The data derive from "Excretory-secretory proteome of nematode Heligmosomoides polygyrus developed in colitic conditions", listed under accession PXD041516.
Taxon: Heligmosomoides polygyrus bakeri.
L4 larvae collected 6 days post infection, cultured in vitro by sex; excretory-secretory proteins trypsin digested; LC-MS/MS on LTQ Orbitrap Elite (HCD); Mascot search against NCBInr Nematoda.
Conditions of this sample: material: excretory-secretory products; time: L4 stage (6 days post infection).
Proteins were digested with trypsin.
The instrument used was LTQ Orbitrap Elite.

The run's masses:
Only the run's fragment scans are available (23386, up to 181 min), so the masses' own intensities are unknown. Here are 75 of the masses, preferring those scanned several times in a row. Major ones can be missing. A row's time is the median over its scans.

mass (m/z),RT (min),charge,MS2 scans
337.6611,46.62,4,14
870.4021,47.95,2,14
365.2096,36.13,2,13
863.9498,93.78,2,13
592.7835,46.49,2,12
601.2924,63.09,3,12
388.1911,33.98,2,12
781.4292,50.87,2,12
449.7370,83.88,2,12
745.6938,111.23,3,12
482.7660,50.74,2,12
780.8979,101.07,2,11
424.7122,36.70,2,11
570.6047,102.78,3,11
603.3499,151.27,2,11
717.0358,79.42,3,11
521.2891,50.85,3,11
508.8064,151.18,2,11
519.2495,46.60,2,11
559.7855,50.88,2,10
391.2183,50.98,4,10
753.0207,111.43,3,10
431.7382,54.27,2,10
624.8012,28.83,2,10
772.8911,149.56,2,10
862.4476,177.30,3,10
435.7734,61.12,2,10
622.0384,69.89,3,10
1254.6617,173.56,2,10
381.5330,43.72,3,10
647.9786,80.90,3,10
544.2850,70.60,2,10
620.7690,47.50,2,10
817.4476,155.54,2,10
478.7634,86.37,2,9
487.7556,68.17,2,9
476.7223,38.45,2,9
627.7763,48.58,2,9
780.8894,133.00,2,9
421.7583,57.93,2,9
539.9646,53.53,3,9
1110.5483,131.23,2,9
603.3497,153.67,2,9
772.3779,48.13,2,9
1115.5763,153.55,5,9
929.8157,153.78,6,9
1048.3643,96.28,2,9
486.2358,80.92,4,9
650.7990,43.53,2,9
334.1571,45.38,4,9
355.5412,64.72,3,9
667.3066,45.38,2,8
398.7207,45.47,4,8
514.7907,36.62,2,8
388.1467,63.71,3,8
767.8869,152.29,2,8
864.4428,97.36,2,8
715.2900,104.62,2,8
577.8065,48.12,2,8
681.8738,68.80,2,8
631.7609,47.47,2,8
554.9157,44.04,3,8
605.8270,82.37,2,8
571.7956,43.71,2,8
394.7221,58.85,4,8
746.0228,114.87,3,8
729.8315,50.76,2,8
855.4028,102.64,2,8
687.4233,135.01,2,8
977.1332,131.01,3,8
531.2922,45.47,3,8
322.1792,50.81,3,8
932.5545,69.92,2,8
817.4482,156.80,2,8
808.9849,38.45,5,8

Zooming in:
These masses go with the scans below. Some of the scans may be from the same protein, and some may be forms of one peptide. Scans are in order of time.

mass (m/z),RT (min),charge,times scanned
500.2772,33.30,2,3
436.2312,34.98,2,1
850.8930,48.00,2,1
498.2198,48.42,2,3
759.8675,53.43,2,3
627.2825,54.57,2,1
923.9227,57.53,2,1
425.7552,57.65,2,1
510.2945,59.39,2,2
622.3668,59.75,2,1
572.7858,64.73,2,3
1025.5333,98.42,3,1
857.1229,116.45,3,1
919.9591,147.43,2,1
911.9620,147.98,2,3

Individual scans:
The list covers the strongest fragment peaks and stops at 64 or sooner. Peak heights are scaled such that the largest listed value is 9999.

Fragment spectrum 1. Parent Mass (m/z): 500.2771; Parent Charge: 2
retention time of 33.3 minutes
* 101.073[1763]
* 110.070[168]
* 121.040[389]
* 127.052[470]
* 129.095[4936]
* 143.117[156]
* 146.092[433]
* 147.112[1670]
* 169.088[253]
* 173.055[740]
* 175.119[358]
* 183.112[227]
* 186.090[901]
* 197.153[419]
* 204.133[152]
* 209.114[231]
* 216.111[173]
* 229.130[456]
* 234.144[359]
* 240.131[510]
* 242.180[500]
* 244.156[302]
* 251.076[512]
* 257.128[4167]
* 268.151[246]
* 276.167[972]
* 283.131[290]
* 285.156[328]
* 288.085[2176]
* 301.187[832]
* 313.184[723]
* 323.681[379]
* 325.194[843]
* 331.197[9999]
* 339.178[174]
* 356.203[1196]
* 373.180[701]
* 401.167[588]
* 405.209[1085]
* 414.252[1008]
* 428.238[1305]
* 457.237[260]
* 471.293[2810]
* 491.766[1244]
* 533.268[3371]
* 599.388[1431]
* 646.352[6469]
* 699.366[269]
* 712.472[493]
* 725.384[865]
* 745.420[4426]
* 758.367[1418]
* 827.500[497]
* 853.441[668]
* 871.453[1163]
Fragment ions: 147.112 y1; 204.133 y2; 301.187 y3; 758.367 y7; 871.453 y8; 699.366 b6; 853.441 b8; 491.766 precursor-17(2+)
Sequence: KLLDDNPGK
Chance of being right: 0.60
Alternatives: nothing close
Protein: C-type lectin domain-containing protein (HPBE_LOCUS14505, A0A3P7ZD72), if the peptide is right

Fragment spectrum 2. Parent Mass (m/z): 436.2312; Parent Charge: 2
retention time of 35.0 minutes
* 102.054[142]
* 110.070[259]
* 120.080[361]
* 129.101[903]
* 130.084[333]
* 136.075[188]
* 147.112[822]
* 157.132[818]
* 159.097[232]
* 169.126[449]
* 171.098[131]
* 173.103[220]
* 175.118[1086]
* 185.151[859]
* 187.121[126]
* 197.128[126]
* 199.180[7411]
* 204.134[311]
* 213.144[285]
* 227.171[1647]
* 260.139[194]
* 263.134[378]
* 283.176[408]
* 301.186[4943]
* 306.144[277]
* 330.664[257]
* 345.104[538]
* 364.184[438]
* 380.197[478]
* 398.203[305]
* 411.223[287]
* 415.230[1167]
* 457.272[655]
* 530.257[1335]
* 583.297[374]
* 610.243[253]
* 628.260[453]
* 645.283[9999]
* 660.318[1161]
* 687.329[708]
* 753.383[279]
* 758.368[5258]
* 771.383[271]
Fragment ions: 147.112 y1; 204.134 y2; 301.186 y3; 415.230 y4; 530.257 y5; 645.283 y6; 758.368 y7; 129.101 y1-18; 130.084 y1-17; 283.176 y3-18; 398.203 y4-17; 628.260 y6-17; 199.180 a2; 345.104 internal DDN
Sequence: LLDDNPGK
Chance of being right: 0.99
Alternatives: nothing close
Protein: C-type lectin domain-containing protein (HPBE_LOCUS14505, A0A3P7ZD72)

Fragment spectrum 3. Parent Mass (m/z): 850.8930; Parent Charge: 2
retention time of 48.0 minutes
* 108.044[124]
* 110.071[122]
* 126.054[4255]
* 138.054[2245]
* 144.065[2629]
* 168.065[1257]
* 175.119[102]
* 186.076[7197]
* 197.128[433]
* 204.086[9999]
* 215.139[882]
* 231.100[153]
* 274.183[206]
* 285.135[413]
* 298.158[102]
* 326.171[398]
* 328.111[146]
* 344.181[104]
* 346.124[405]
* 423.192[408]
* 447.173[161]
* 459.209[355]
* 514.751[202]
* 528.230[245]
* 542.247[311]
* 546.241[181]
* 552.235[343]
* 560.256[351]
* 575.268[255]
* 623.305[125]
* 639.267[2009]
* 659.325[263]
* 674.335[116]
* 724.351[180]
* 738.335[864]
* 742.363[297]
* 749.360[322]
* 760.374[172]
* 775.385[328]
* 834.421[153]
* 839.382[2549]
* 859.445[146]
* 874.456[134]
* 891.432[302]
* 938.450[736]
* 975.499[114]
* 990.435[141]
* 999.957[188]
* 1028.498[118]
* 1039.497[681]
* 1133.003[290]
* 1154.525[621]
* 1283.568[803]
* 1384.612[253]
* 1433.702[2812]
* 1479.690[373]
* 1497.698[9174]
Fragment ions: 423.192 y3; 552.235 y4; 639.267 y5; 738.335 y6; 839.382 y7; 938.450 y8; 1039.497 y9; 1154.525 y10; 1283.568 y11; 1384.612 y12; 215.139 b2; 344.181 b3; 459.209 b4; 560.256 b5; 659.325 b6; 760.374 b7; 859.445 b8; 575.268 y5-64; 674.335 y6-64; 775.385 y7-64; 874.456 y8-64; 975.499 y9-64; 197.128 b2-18; 326.171 b3-18; 542.247 b5-18; 742.363 b7-18; 138.054 ox HexNAc fragment; 144.065 ox HexNAc fragment; 168.065 ox HexNAc-2H2O; 186.076 ox HexNAc-H2O; 204.086 ox HexNAc; 749.360 Y0(2+); 1497.698 Y0; 328.111 internal TED-18; 346.124 internal TED; 447.173 internal TEDT
Sequence: LTEDTVTVSEM(ox)EK + O-linked sugar of composition HexNAc1 (+203.079 Da) (site open)
Chance of being right: 0.90
Alternatives: nothing close
Protein: C-type lectin domain-containing protein (HPBE_LOCUS14505, A0A3P7ZD72)

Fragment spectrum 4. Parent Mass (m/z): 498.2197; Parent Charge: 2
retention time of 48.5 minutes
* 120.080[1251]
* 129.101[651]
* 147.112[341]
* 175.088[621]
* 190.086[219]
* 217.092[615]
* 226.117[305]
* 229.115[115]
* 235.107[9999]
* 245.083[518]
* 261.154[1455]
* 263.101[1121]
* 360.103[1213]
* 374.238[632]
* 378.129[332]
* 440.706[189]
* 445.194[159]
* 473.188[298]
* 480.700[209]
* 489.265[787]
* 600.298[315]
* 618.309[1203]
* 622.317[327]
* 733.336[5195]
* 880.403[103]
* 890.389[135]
Fragment ions: 147.112 y1; 261.154 y2; 374.238 y3; 489.265 y4; 618.309 y5; 733.336 y6; 880.403 y7; 440.706 y7(2+); 263.101 b2; 378.129 b3; 129.101 y1-18; 600.298 y5-18; 235.107 a2; 360.103 internal DED; 473.188 internal DEDL; 120.080 imm(F)
Sequence: DFDEDLNK
Chance of being right: 0.99
Alternatives: nothing close
Protein: C-type lectin domain-containing protein (HPBE_LOCUS14505, A0A3P7ZD72)

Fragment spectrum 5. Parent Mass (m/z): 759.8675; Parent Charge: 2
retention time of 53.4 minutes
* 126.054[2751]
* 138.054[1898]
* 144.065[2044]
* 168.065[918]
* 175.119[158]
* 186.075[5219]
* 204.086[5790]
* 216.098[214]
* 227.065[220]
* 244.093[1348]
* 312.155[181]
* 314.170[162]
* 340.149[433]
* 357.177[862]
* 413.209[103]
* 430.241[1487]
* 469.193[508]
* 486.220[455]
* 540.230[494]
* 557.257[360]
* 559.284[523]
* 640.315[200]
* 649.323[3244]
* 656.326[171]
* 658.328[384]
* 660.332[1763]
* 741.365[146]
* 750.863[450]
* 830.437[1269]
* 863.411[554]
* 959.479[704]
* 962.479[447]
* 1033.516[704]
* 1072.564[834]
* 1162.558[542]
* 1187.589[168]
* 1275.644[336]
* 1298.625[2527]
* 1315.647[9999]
Fragment ions: 175.119 y1; 430.241 y4; 559.284 y5; 660.332 y6; 830.437 y8; 959.479 y9; 1072.564 y10; 1187.589 y11; 244.093 b2; 357.177 b3; 486.220 b4; 557.257 b5; 656.326 b6; 227.065 b2-17; 340.149 b3-17; 469.193 b4-17; 540.230 b5-17; 216.098 a2; 138.054 ox HexNAc fragment; 144.065 ox HexNAc fragment; 168.065 ox HexNAc-2H2O; 186.075 ox HexNAc-H2O; 204.086 ox HexNAc; 658.328 Y0(2+); 1315.647 Y0; 314.170 internal LEA
Sequence: QDLEAVTEPSAR and O-linked sugar of composition HexNAc1 (+203.079 Da), position not fixed by the fragments
Chance of being right: 0.90
Alternatives: nothing close
Protein: C-type lectin domain-containing protein (HPBE_LOCUS14505, A0A3P7ZD72)

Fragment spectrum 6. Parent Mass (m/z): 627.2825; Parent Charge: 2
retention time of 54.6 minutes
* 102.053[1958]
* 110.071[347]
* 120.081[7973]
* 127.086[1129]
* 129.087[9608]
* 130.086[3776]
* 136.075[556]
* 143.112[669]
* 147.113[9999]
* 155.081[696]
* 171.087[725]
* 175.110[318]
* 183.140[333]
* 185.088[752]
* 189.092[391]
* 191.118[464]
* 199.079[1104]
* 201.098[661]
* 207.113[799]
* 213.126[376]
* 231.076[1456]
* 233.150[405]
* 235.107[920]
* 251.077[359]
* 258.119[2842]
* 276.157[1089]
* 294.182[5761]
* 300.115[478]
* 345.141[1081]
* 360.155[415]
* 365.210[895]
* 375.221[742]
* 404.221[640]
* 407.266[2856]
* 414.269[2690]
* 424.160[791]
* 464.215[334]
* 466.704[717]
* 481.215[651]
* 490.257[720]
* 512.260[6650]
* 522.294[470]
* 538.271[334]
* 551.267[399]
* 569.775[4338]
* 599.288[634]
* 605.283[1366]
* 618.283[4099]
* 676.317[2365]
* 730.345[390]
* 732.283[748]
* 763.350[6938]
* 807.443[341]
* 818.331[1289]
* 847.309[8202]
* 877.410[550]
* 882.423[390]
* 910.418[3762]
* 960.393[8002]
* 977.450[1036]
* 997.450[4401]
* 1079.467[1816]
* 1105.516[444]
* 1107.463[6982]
Fragment ions: 147.113 y1; 294.182 y2; 407.266 y3; 522.294 y4; 807.443 y6; 404.221 y6(2+); 512.260 y8(2+); 569.775 y9(2+); 732.283 b6; 847.309 b7; 424.160 b7(2+); 960.393 b8; 1107.463 b9; 130.086 y1-17; 1079.467 a9; 618.283 precursor-18(2+); 120.081 imm(F)
Sequence: DDSEREDLFK
Chance of being right: 0.90
Alternatives: nothing close
Protein: C-type lectin domain-containing protein (HPBE_LOCUS14505, A0A3P7ZD72)

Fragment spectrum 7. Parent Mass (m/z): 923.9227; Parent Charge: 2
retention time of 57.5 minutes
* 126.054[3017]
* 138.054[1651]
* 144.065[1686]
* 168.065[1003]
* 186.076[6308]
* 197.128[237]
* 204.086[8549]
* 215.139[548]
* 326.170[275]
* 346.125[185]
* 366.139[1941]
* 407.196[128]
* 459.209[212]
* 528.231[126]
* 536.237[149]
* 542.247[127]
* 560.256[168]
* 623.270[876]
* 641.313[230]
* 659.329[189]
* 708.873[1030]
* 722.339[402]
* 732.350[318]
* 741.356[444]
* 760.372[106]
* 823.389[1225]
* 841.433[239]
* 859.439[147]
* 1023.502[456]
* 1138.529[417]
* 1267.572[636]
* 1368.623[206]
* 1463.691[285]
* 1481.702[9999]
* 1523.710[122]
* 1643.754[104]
Fragment ions: 407.196 y3; 536.237 y4; 623.270 y5; 722.339 y6; 823.389 y7; 1023.502 y9; 1138.529 y10; 1267.572 y11; 1368.623 y12; 215.139 b2; 459.209 b4; 560.256 b5; 659.329 b6; 760.372 b7; 859.439 b8; 197.128 b2-18; 326.170 b3-18; 542.247 b5-18; 641.313 b6-18; 841.433 b8-18; 138.054 ox HexNAc fragment; 144.065 ox HexNAc fragment; 168.065 ox HexNAc-2H2O; 186.076 ox HexNAc-H2O; 204.086 ox HexNAc; 366.139 ox HexHexNAc; 741.356 Y0(2+); 1481.702 Y0; 346.125 internal TED
Sequence: LTEDTVTVSEMEK with O-linked sugar of composition HexNAc1Hex1 (+365.132 Da); the site is not settled
Chance of being right: 0.90
Alternatives: nothing close
Protein: C-type lectin domain-containing protein (HPBE_LOCUS14505, A0A3P7ZD72)

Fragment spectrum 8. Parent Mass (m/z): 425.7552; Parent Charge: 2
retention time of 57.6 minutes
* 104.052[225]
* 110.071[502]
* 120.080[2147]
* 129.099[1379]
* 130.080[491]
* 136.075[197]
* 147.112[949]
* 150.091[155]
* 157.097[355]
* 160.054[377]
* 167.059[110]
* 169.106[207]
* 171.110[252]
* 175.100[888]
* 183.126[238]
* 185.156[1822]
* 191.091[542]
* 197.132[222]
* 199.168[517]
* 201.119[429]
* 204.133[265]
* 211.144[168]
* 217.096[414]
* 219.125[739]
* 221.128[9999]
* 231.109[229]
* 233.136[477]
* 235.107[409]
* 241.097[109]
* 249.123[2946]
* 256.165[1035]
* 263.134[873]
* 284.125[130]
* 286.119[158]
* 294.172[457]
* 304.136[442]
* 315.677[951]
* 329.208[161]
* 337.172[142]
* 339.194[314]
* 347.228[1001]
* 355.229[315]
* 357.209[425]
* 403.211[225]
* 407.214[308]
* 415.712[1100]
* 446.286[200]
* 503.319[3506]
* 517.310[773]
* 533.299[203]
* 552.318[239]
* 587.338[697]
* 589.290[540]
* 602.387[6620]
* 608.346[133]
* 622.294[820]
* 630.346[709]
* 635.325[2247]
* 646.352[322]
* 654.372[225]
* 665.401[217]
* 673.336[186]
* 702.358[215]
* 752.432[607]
Fragment ions: no assignments
Sequence: unassigned

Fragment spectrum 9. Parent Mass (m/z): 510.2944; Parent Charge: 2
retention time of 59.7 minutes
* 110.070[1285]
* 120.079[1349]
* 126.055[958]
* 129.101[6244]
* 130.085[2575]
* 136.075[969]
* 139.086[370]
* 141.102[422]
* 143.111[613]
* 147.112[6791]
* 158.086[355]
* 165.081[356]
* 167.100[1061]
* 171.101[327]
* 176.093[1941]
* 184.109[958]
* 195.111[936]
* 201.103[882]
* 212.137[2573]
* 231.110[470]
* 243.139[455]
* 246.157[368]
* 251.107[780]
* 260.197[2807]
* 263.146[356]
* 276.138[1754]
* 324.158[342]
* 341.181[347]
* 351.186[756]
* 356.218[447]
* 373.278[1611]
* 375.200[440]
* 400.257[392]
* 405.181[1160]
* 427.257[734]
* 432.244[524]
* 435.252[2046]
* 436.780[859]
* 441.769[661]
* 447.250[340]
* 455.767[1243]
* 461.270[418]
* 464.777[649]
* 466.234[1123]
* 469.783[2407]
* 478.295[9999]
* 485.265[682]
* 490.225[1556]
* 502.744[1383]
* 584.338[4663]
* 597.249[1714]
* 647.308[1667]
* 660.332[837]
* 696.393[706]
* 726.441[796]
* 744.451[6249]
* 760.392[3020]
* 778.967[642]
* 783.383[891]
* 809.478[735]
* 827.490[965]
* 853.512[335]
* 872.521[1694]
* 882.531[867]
Fragment ions: 147.112 y1; 260.197 y2; 373.278 y3; 744.451 y6; 436.780 y7(2+); 276.138 b2; 405.181 b3; 647.308 b5; 324.158 b5(2+); 760.392 b6; 129.101 y1-18; 130.085 y1-17; 726.441 y6-18; 341.181 b3-64; 696.393 b6-64; 809.478 b7-64; 478.295 precursor-64(2+); 356.218 internal LEL; 485.265 internal ELEL
Sequence: M(ox)KELELLK
Chance of being right: 0.99
Alternatives: nothing close
Protein: C-type lectin domain-containing protein (HPBE_LOCUS14505, A0A3P7ZD72)

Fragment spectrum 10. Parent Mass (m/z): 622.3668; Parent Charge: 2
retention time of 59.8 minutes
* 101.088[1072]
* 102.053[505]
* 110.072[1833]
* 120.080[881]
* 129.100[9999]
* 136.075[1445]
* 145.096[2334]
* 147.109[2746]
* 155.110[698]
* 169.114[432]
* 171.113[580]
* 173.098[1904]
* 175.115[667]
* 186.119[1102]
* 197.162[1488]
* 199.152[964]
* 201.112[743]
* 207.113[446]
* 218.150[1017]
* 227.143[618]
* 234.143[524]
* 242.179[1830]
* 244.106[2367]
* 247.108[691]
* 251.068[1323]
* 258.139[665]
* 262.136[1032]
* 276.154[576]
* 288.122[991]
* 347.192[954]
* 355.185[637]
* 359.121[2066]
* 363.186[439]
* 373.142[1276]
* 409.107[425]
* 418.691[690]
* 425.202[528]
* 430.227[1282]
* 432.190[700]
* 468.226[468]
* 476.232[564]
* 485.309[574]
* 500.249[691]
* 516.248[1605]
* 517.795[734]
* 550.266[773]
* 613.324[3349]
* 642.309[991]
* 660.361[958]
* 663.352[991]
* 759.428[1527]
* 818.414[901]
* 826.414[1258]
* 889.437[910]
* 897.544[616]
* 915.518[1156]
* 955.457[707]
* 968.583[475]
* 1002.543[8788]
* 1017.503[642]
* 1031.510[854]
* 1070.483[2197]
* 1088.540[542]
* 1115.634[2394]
Fragment ions: 276.154 y2; 347.192 y3; 476.232 y4; 660.361 y6; 759.428 y7; 915.518 y9; 1002.543 y10; 1115.634 y11; 485.309 b5; 897.544 b9; 968.583 b10
Sequence: KISGVVLAEAEK
Chance of being right: 0.99
Alternatives: nothing close
Protein: C-type lectin domain-containing protein (HPBE_LOCUS14505, A0A3P7ZD72)

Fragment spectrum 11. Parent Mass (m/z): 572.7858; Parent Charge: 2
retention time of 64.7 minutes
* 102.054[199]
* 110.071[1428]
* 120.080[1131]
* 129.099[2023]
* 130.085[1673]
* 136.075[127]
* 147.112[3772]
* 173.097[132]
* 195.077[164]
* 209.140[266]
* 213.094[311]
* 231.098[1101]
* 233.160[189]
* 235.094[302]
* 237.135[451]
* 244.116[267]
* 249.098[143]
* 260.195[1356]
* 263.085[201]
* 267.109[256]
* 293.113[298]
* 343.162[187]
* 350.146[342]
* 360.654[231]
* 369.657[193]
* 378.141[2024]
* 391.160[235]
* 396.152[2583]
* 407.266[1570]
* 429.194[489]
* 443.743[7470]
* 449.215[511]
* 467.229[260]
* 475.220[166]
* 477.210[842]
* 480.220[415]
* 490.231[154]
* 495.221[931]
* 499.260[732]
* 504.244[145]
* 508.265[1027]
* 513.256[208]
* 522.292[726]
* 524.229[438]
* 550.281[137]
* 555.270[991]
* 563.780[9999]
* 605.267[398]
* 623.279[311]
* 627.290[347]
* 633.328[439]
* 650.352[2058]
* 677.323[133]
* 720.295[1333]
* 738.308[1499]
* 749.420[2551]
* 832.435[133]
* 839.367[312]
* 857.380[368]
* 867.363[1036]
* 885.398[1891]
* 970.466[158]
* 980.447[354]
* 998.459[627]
Fragment ions: 147.112 y1; 260.195 y2; 407.266 y3; 522.292 y4; 650.352 y5; 749.420 y6; 443.743 y7(2+); 508.265 y8(2+); 396.152 b3; 495.221 b4; 623.279 b5; 738.308 b6; 369.657 b6(2+); 998.459 b8; 130.085 y1-17; 633.328 y5-17; 499.260 y8-18(2+); 378.141 b3-18; 477.210 b4-18; 605.267 b5-18; 720.295 b6-18; 360.654 b6-18(2+); 867.363 b7-18; 980.447 b8-18; 102.054 a1; 231.098 a2; 467.229 a4; 970.466 a8; 563.780 precursor-18(2+); 209.140 internal HV-28; 237.135 internal HV; 249.098 internal EH-18; 267.109 internal EH; 343.162 internal VQD; 391.160 internal QDF; 480.220 internal HVQD; 490.231 internal VQDF; 504.244 internal QDFL; 110.071 imm(H); 120.080 imm(F)
Sequence: EEHVQDFLK
Chance of being right: 0.99
Alternatives: nothing close
Protein: C-type lectin domain-containing protein (HPBE_LOCUS14505, A0A3P7ZD72)

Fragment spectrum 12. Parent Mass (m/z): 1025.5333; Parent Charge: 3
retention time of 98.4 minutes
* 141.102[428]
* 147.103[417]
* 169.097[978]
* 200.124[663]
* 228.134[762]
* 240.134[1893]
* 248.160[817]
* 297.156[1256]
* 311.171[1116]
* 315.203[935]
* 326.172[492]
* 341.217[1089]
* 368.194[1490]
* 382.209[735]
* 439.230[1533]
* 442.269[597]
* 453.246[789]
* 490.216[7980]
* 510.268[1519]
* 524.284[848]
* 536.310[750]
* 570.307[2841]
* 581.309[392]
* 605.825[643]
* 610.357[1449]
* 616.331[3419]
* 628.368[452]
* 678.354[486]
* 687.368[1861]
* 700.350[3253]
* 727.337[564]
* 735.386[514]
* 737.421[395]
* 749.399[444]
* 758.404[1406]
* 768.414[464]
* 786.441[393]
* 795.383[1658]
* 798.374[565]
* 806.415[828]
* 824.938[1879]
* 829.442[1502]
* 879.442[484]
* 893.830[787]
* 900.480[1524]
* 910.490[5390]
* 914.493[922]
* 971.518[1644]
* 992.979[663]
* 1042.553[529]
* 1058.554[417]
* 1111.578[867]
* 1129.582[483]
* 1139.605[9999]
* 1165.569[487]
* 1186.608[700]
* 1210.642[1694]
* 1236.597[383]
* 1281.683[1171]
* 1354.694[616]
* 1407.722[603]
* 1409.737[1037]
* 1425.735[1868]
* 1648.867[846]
Fragment ions: 248.160 y2; 616.331 y6; 687.368 y7; 758.404 y8; 829.442 y9; 900.480 y10; 1042.553 y12; 1139.605 y13; 570.307 y13(2+); 1210.642 y14; 605.825 y14(2+); 1281.683 y15; 1409.737 y17; 1648.867 y20; 824.938 y20(2+); 228.134 b2; 341.217 b3; 442.269 b4; 628.368 b6; 786.441 b8; 914.493 b10; 971.518 b11; 1058.554 b12; 1129.582 b13; 1186.608 b14; 1354.694 b16; 1425.735 b17; 610.357 b6-18; 1111.578 b13-18; 1407.722 b17-18; 141.102 internal PA-28; 169.097 internal PA; 240.134 internal PAA; 297.156 internal AGPA; 311.171 internal AAPA; 368.194 internal PAAGA; 382.209 internal PAAAA; 439.230 internal PAAGAA; 453.246 internal PAAAAA
Sequence: NLITSVASGAGSAGPAAPAAGAAAPAAAAAAPAAETK picked at isotope +1
Chance of being right: 0.99
Alternatives: nothing close
Protein: Large ribosomal subunit protein P1 (HPBE_LOCUS16805, A0A183G5C8)

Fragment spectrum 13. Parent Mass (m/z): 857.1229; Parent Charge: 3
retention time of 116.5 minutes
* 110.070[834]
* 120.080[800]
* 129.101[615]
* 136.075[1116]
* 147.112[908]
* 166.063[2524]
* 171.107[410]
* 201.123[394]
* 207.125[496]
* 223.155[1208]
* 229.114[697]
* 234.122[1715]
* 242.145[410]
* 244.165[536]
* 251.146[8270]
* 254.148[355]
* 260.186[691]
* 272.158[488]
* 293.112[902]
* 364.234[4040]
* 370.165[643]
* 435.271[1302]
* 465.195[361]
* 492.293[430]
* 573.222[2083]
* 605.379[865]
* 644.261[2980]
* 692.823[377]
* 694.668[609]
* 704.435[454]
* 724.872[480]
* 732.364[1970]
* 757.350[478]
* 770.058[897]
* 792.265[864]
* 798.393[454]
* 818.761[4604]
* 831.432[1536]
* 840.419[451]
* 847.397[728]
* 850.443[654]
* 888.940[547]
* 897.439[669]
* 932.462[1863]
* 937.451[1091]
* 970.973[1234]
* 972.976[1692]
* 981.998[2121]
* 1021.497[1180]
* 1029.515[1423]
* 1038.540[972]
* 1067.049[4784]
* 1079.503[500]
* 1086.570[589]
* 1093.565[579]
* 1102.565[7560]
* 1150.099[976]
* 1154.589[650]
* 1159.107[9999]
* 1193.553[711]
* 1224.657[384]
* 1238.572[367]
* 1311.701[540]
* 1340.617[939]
Fragment ions: 147.112 y1; 1224.657 y10; 1311.701 y11; 724.872 y12(2+); 831.432 y15(2+); 888.940 y16(2+); 932.462 y17(2+); 981.998 y18(2+); 1038.540 y19(2+); 1067.049 y20(2+); 1102.565 y21(2+); 1159.107 y22(2+); 818.761 y23(3+); 251.146 b2; 364.234 b3; 435.271 b4; 492.293 b5; 605.379 b6; 704.435 b7; 1154.589 b22(2+); 129.101 y1-18; 1093.565 y21-18(2+); 1150.099 y22-18(2+); 223.155 a2; 850.443 precursor-18(3+); 110.070 imm(H); 120.080 imm(F)
Sequence: IHLAGLVSDGGVHSHIDHMFALIK picked at isotope +2
Chance of being right: 0.99
Alternatives: nothing close
Protein: phosphoglycerate mutase (2,3-diphosphoglycerate-independent) (HPBE_LOCUS16336, A0A183G4A8)

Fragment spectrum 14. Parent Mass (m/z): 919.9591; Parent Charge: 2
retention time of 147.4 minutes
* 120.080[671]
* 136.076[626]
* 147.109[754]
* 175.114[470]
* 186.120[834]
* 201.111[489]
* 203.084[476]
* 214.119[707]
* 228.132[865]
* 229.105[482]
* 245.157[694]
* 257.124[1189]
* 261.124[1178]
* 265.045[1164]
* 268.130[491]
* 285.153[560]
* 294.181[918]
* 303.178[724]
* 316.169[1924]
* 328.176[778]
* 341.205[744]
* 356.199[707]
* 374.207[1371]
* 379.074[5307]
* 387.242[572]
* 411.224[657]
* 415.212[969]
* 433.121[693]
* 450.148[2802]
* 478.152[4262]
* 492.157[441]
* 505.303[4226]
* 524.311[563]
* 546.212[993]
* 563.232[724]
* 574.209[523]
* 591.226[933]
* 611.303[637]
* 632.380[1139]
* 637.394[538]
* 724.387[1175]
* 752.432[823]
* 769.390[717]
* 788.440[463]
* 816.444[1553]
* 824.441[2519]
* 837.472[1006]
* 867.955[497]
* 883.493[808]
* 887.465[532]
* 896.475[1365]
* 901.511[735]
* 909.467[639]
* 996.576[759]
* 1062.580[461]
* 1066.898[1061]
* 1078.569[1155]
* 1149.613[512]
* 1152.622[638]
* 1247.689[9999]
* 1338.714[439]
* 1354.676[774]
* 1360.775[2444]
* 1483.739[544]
Fragment ions: 1078.569 y9; 1354.676 y11; 1483.739 y12; 257.124 b3; 356.199 b4; 120.080 imm(F)
Sequence: AANVEFEPFWP(ox)GLFAK
Chance of being right: 0.15
Alternatives: AANVEFEPFW(ox)PGLFAK (0.15); AANVEFEP(ox)FWPGLFAK (0.05)
Protein: Large ribosomal subunit protein P1 (HPBE_LOCUS16805, A0A183G5C8), if the peptide is right

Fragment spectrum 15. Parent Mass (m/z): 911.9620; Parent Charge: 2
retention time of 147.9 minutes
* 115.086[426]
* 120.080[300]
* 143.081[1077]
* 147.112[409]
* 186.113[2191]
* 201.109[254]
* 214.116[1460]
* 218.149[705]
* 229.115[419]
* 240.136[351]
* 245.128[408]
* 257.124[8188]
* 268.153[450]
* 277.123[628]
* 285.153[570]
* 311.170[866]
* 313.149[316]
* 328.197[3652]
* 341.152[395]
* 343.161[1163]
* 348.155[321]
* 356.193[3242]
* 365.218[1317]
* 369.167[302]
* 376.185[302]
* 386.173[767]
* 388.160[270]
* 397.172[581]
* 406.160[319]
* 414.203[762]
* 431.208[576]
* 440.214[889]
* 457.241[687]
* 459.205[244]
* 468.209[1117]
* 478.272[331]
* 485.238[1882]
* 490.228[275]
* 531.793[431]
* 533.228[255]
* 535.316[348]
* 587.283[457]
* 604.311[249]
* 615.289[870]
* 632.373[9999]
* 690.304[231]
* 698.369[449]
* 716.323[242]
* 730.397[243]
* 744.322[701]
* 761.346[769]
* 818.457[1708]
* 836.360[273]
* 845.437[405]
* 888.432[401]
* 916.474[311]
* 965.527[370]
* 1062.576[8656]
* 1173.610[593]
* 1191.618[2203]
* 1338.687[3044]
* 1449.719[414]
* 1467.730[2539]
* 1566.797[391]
Fragment ions: 147.112 y1; 218.149 y2; 365.218 y3; 632.373 y6; 818.457 y7; 965.527 y8; 1062.576 y9; 531.793 y9(2+); 1191.618 y10; 1338.687 y11; 1467.730 y12; 1566.797 y13; 143.081 b2; 257.124 b3; 356.193 b4; 485.238 b5; 761.346 b7; 1173.610 y10-18; 1449.719 y12-18; 468.209 b5-17; 744.322 b7-17; 115.086 a2; 328.197 a4; 457.241 a5; 245.128 internal PF; 285.153 internal ANV; 343.161 internal NVE; 376.185 internal VEF; 406.160 internal EFE; 431.208 internal PFW; 490.228 internal NVEF; 698.369 internal PFWPGL; 120.080 imm(F)
Sequence: AANVEFEPFWPGLFAK
Chance of being right: 0.99
Alternatives: nothing close
Protein: Large ribosomal subunit protein P1 (HPBE_LOCUS16805, A0A183G5C8)

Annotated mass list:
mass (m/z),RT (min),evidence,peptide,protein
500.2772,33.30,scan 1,KLLDDNPGK (uncertain),"C-type lectin domain-containing protein (A0A3P7ZD72), if the peptide is right"
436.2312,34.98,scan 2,LLDDNPGK,C-type lectin domain-containing protein (A0A3P7ZD72)
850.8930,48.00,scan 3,LTEDTVTVSEM(ox)EK + O-linked sugar of composition HexNAc1 (+203.079 Da) (site open),C-type lectin domain-containing protein (A0A3P7ZD72)
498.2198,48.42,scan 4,DFDEDLNK,C-type lectin domain-containing protein (A0A3P7ZD72)
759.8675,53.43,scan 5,"QDLEAVTEPSAR and O-linked sugar of composition HexNAc1 (+203.079 Da), position not fixed by the fragments",C-type lectin domain-containing protein (A0A3P7ZD72)
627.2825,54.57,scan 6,DDSEREDLFK,C-type lectin domain-containing protein (A0A3P7ZD72)
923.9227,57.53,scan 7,LTEDTVTVSEMEK with O-linked sugar of composition HexNAc1Hex1 (+365.132 Da) (unlocalised),C-type lectin domain-containing protein (A0A3P7ZD72)
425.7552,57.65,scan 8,not assigned,-
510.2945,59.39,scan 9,M(ox)KELELLK,C-type lectin domain-containing protein (A0A3P7ZD72)
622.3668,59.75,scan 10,KISGVVLAEAEK,C-type lectin domain-containing protein (A0A3P7ZD72)
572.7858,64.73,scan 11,EEHVQDFLK,C-type lectin domain-containing protein (A0A3P7ZD72)
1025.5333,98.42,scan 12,NLITSVASGAGSAGPAAPAAGAAAPAAAAAAPAAETK picked at isotope +1,Large ribosomal subunit protein P1 (A0A183G5C8)
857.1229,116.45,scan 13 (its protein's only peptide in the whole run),IHLAGLVSDGGVHSHIDHMFALIK picked at isotope +2,"phosphoglycerate mutase (2,3-diphosphoglycerate-independent) (A0A183G4A8) (rests on one peptide)"
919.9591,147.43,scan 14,AANVEFEPFWP(ox)GLFAK (only a guess),"Large ribosomal subunit protein P1 (A0A183G5C8), if the peptide is right"
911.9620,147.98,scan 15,AANVEFEPFWPGLFAK,Large ribosomal subunit protein P1 (A0A183G5C8)

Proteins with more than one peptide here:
- Scans 2, 3, 4, 5, 6, 7, 9, 10 and 11: 8 peptides of C-type lectin domain-containing protein (HPBE_LOCUS14505, A0A3P7ZD72). These scans cover residues 598-618, 674-682, 699-706, 727-734 and 750-783 of its 1166 residues. Scan 1 may belong here too.
- Scans 12 and 15: 2 peptides of Large ribosomal subunit protein P1 (HPBE_LOCUS16805, A0A183G5C8). These scans cover residues 182-197 and 206-242 of its 261 residues. Scan 14 may belong here too.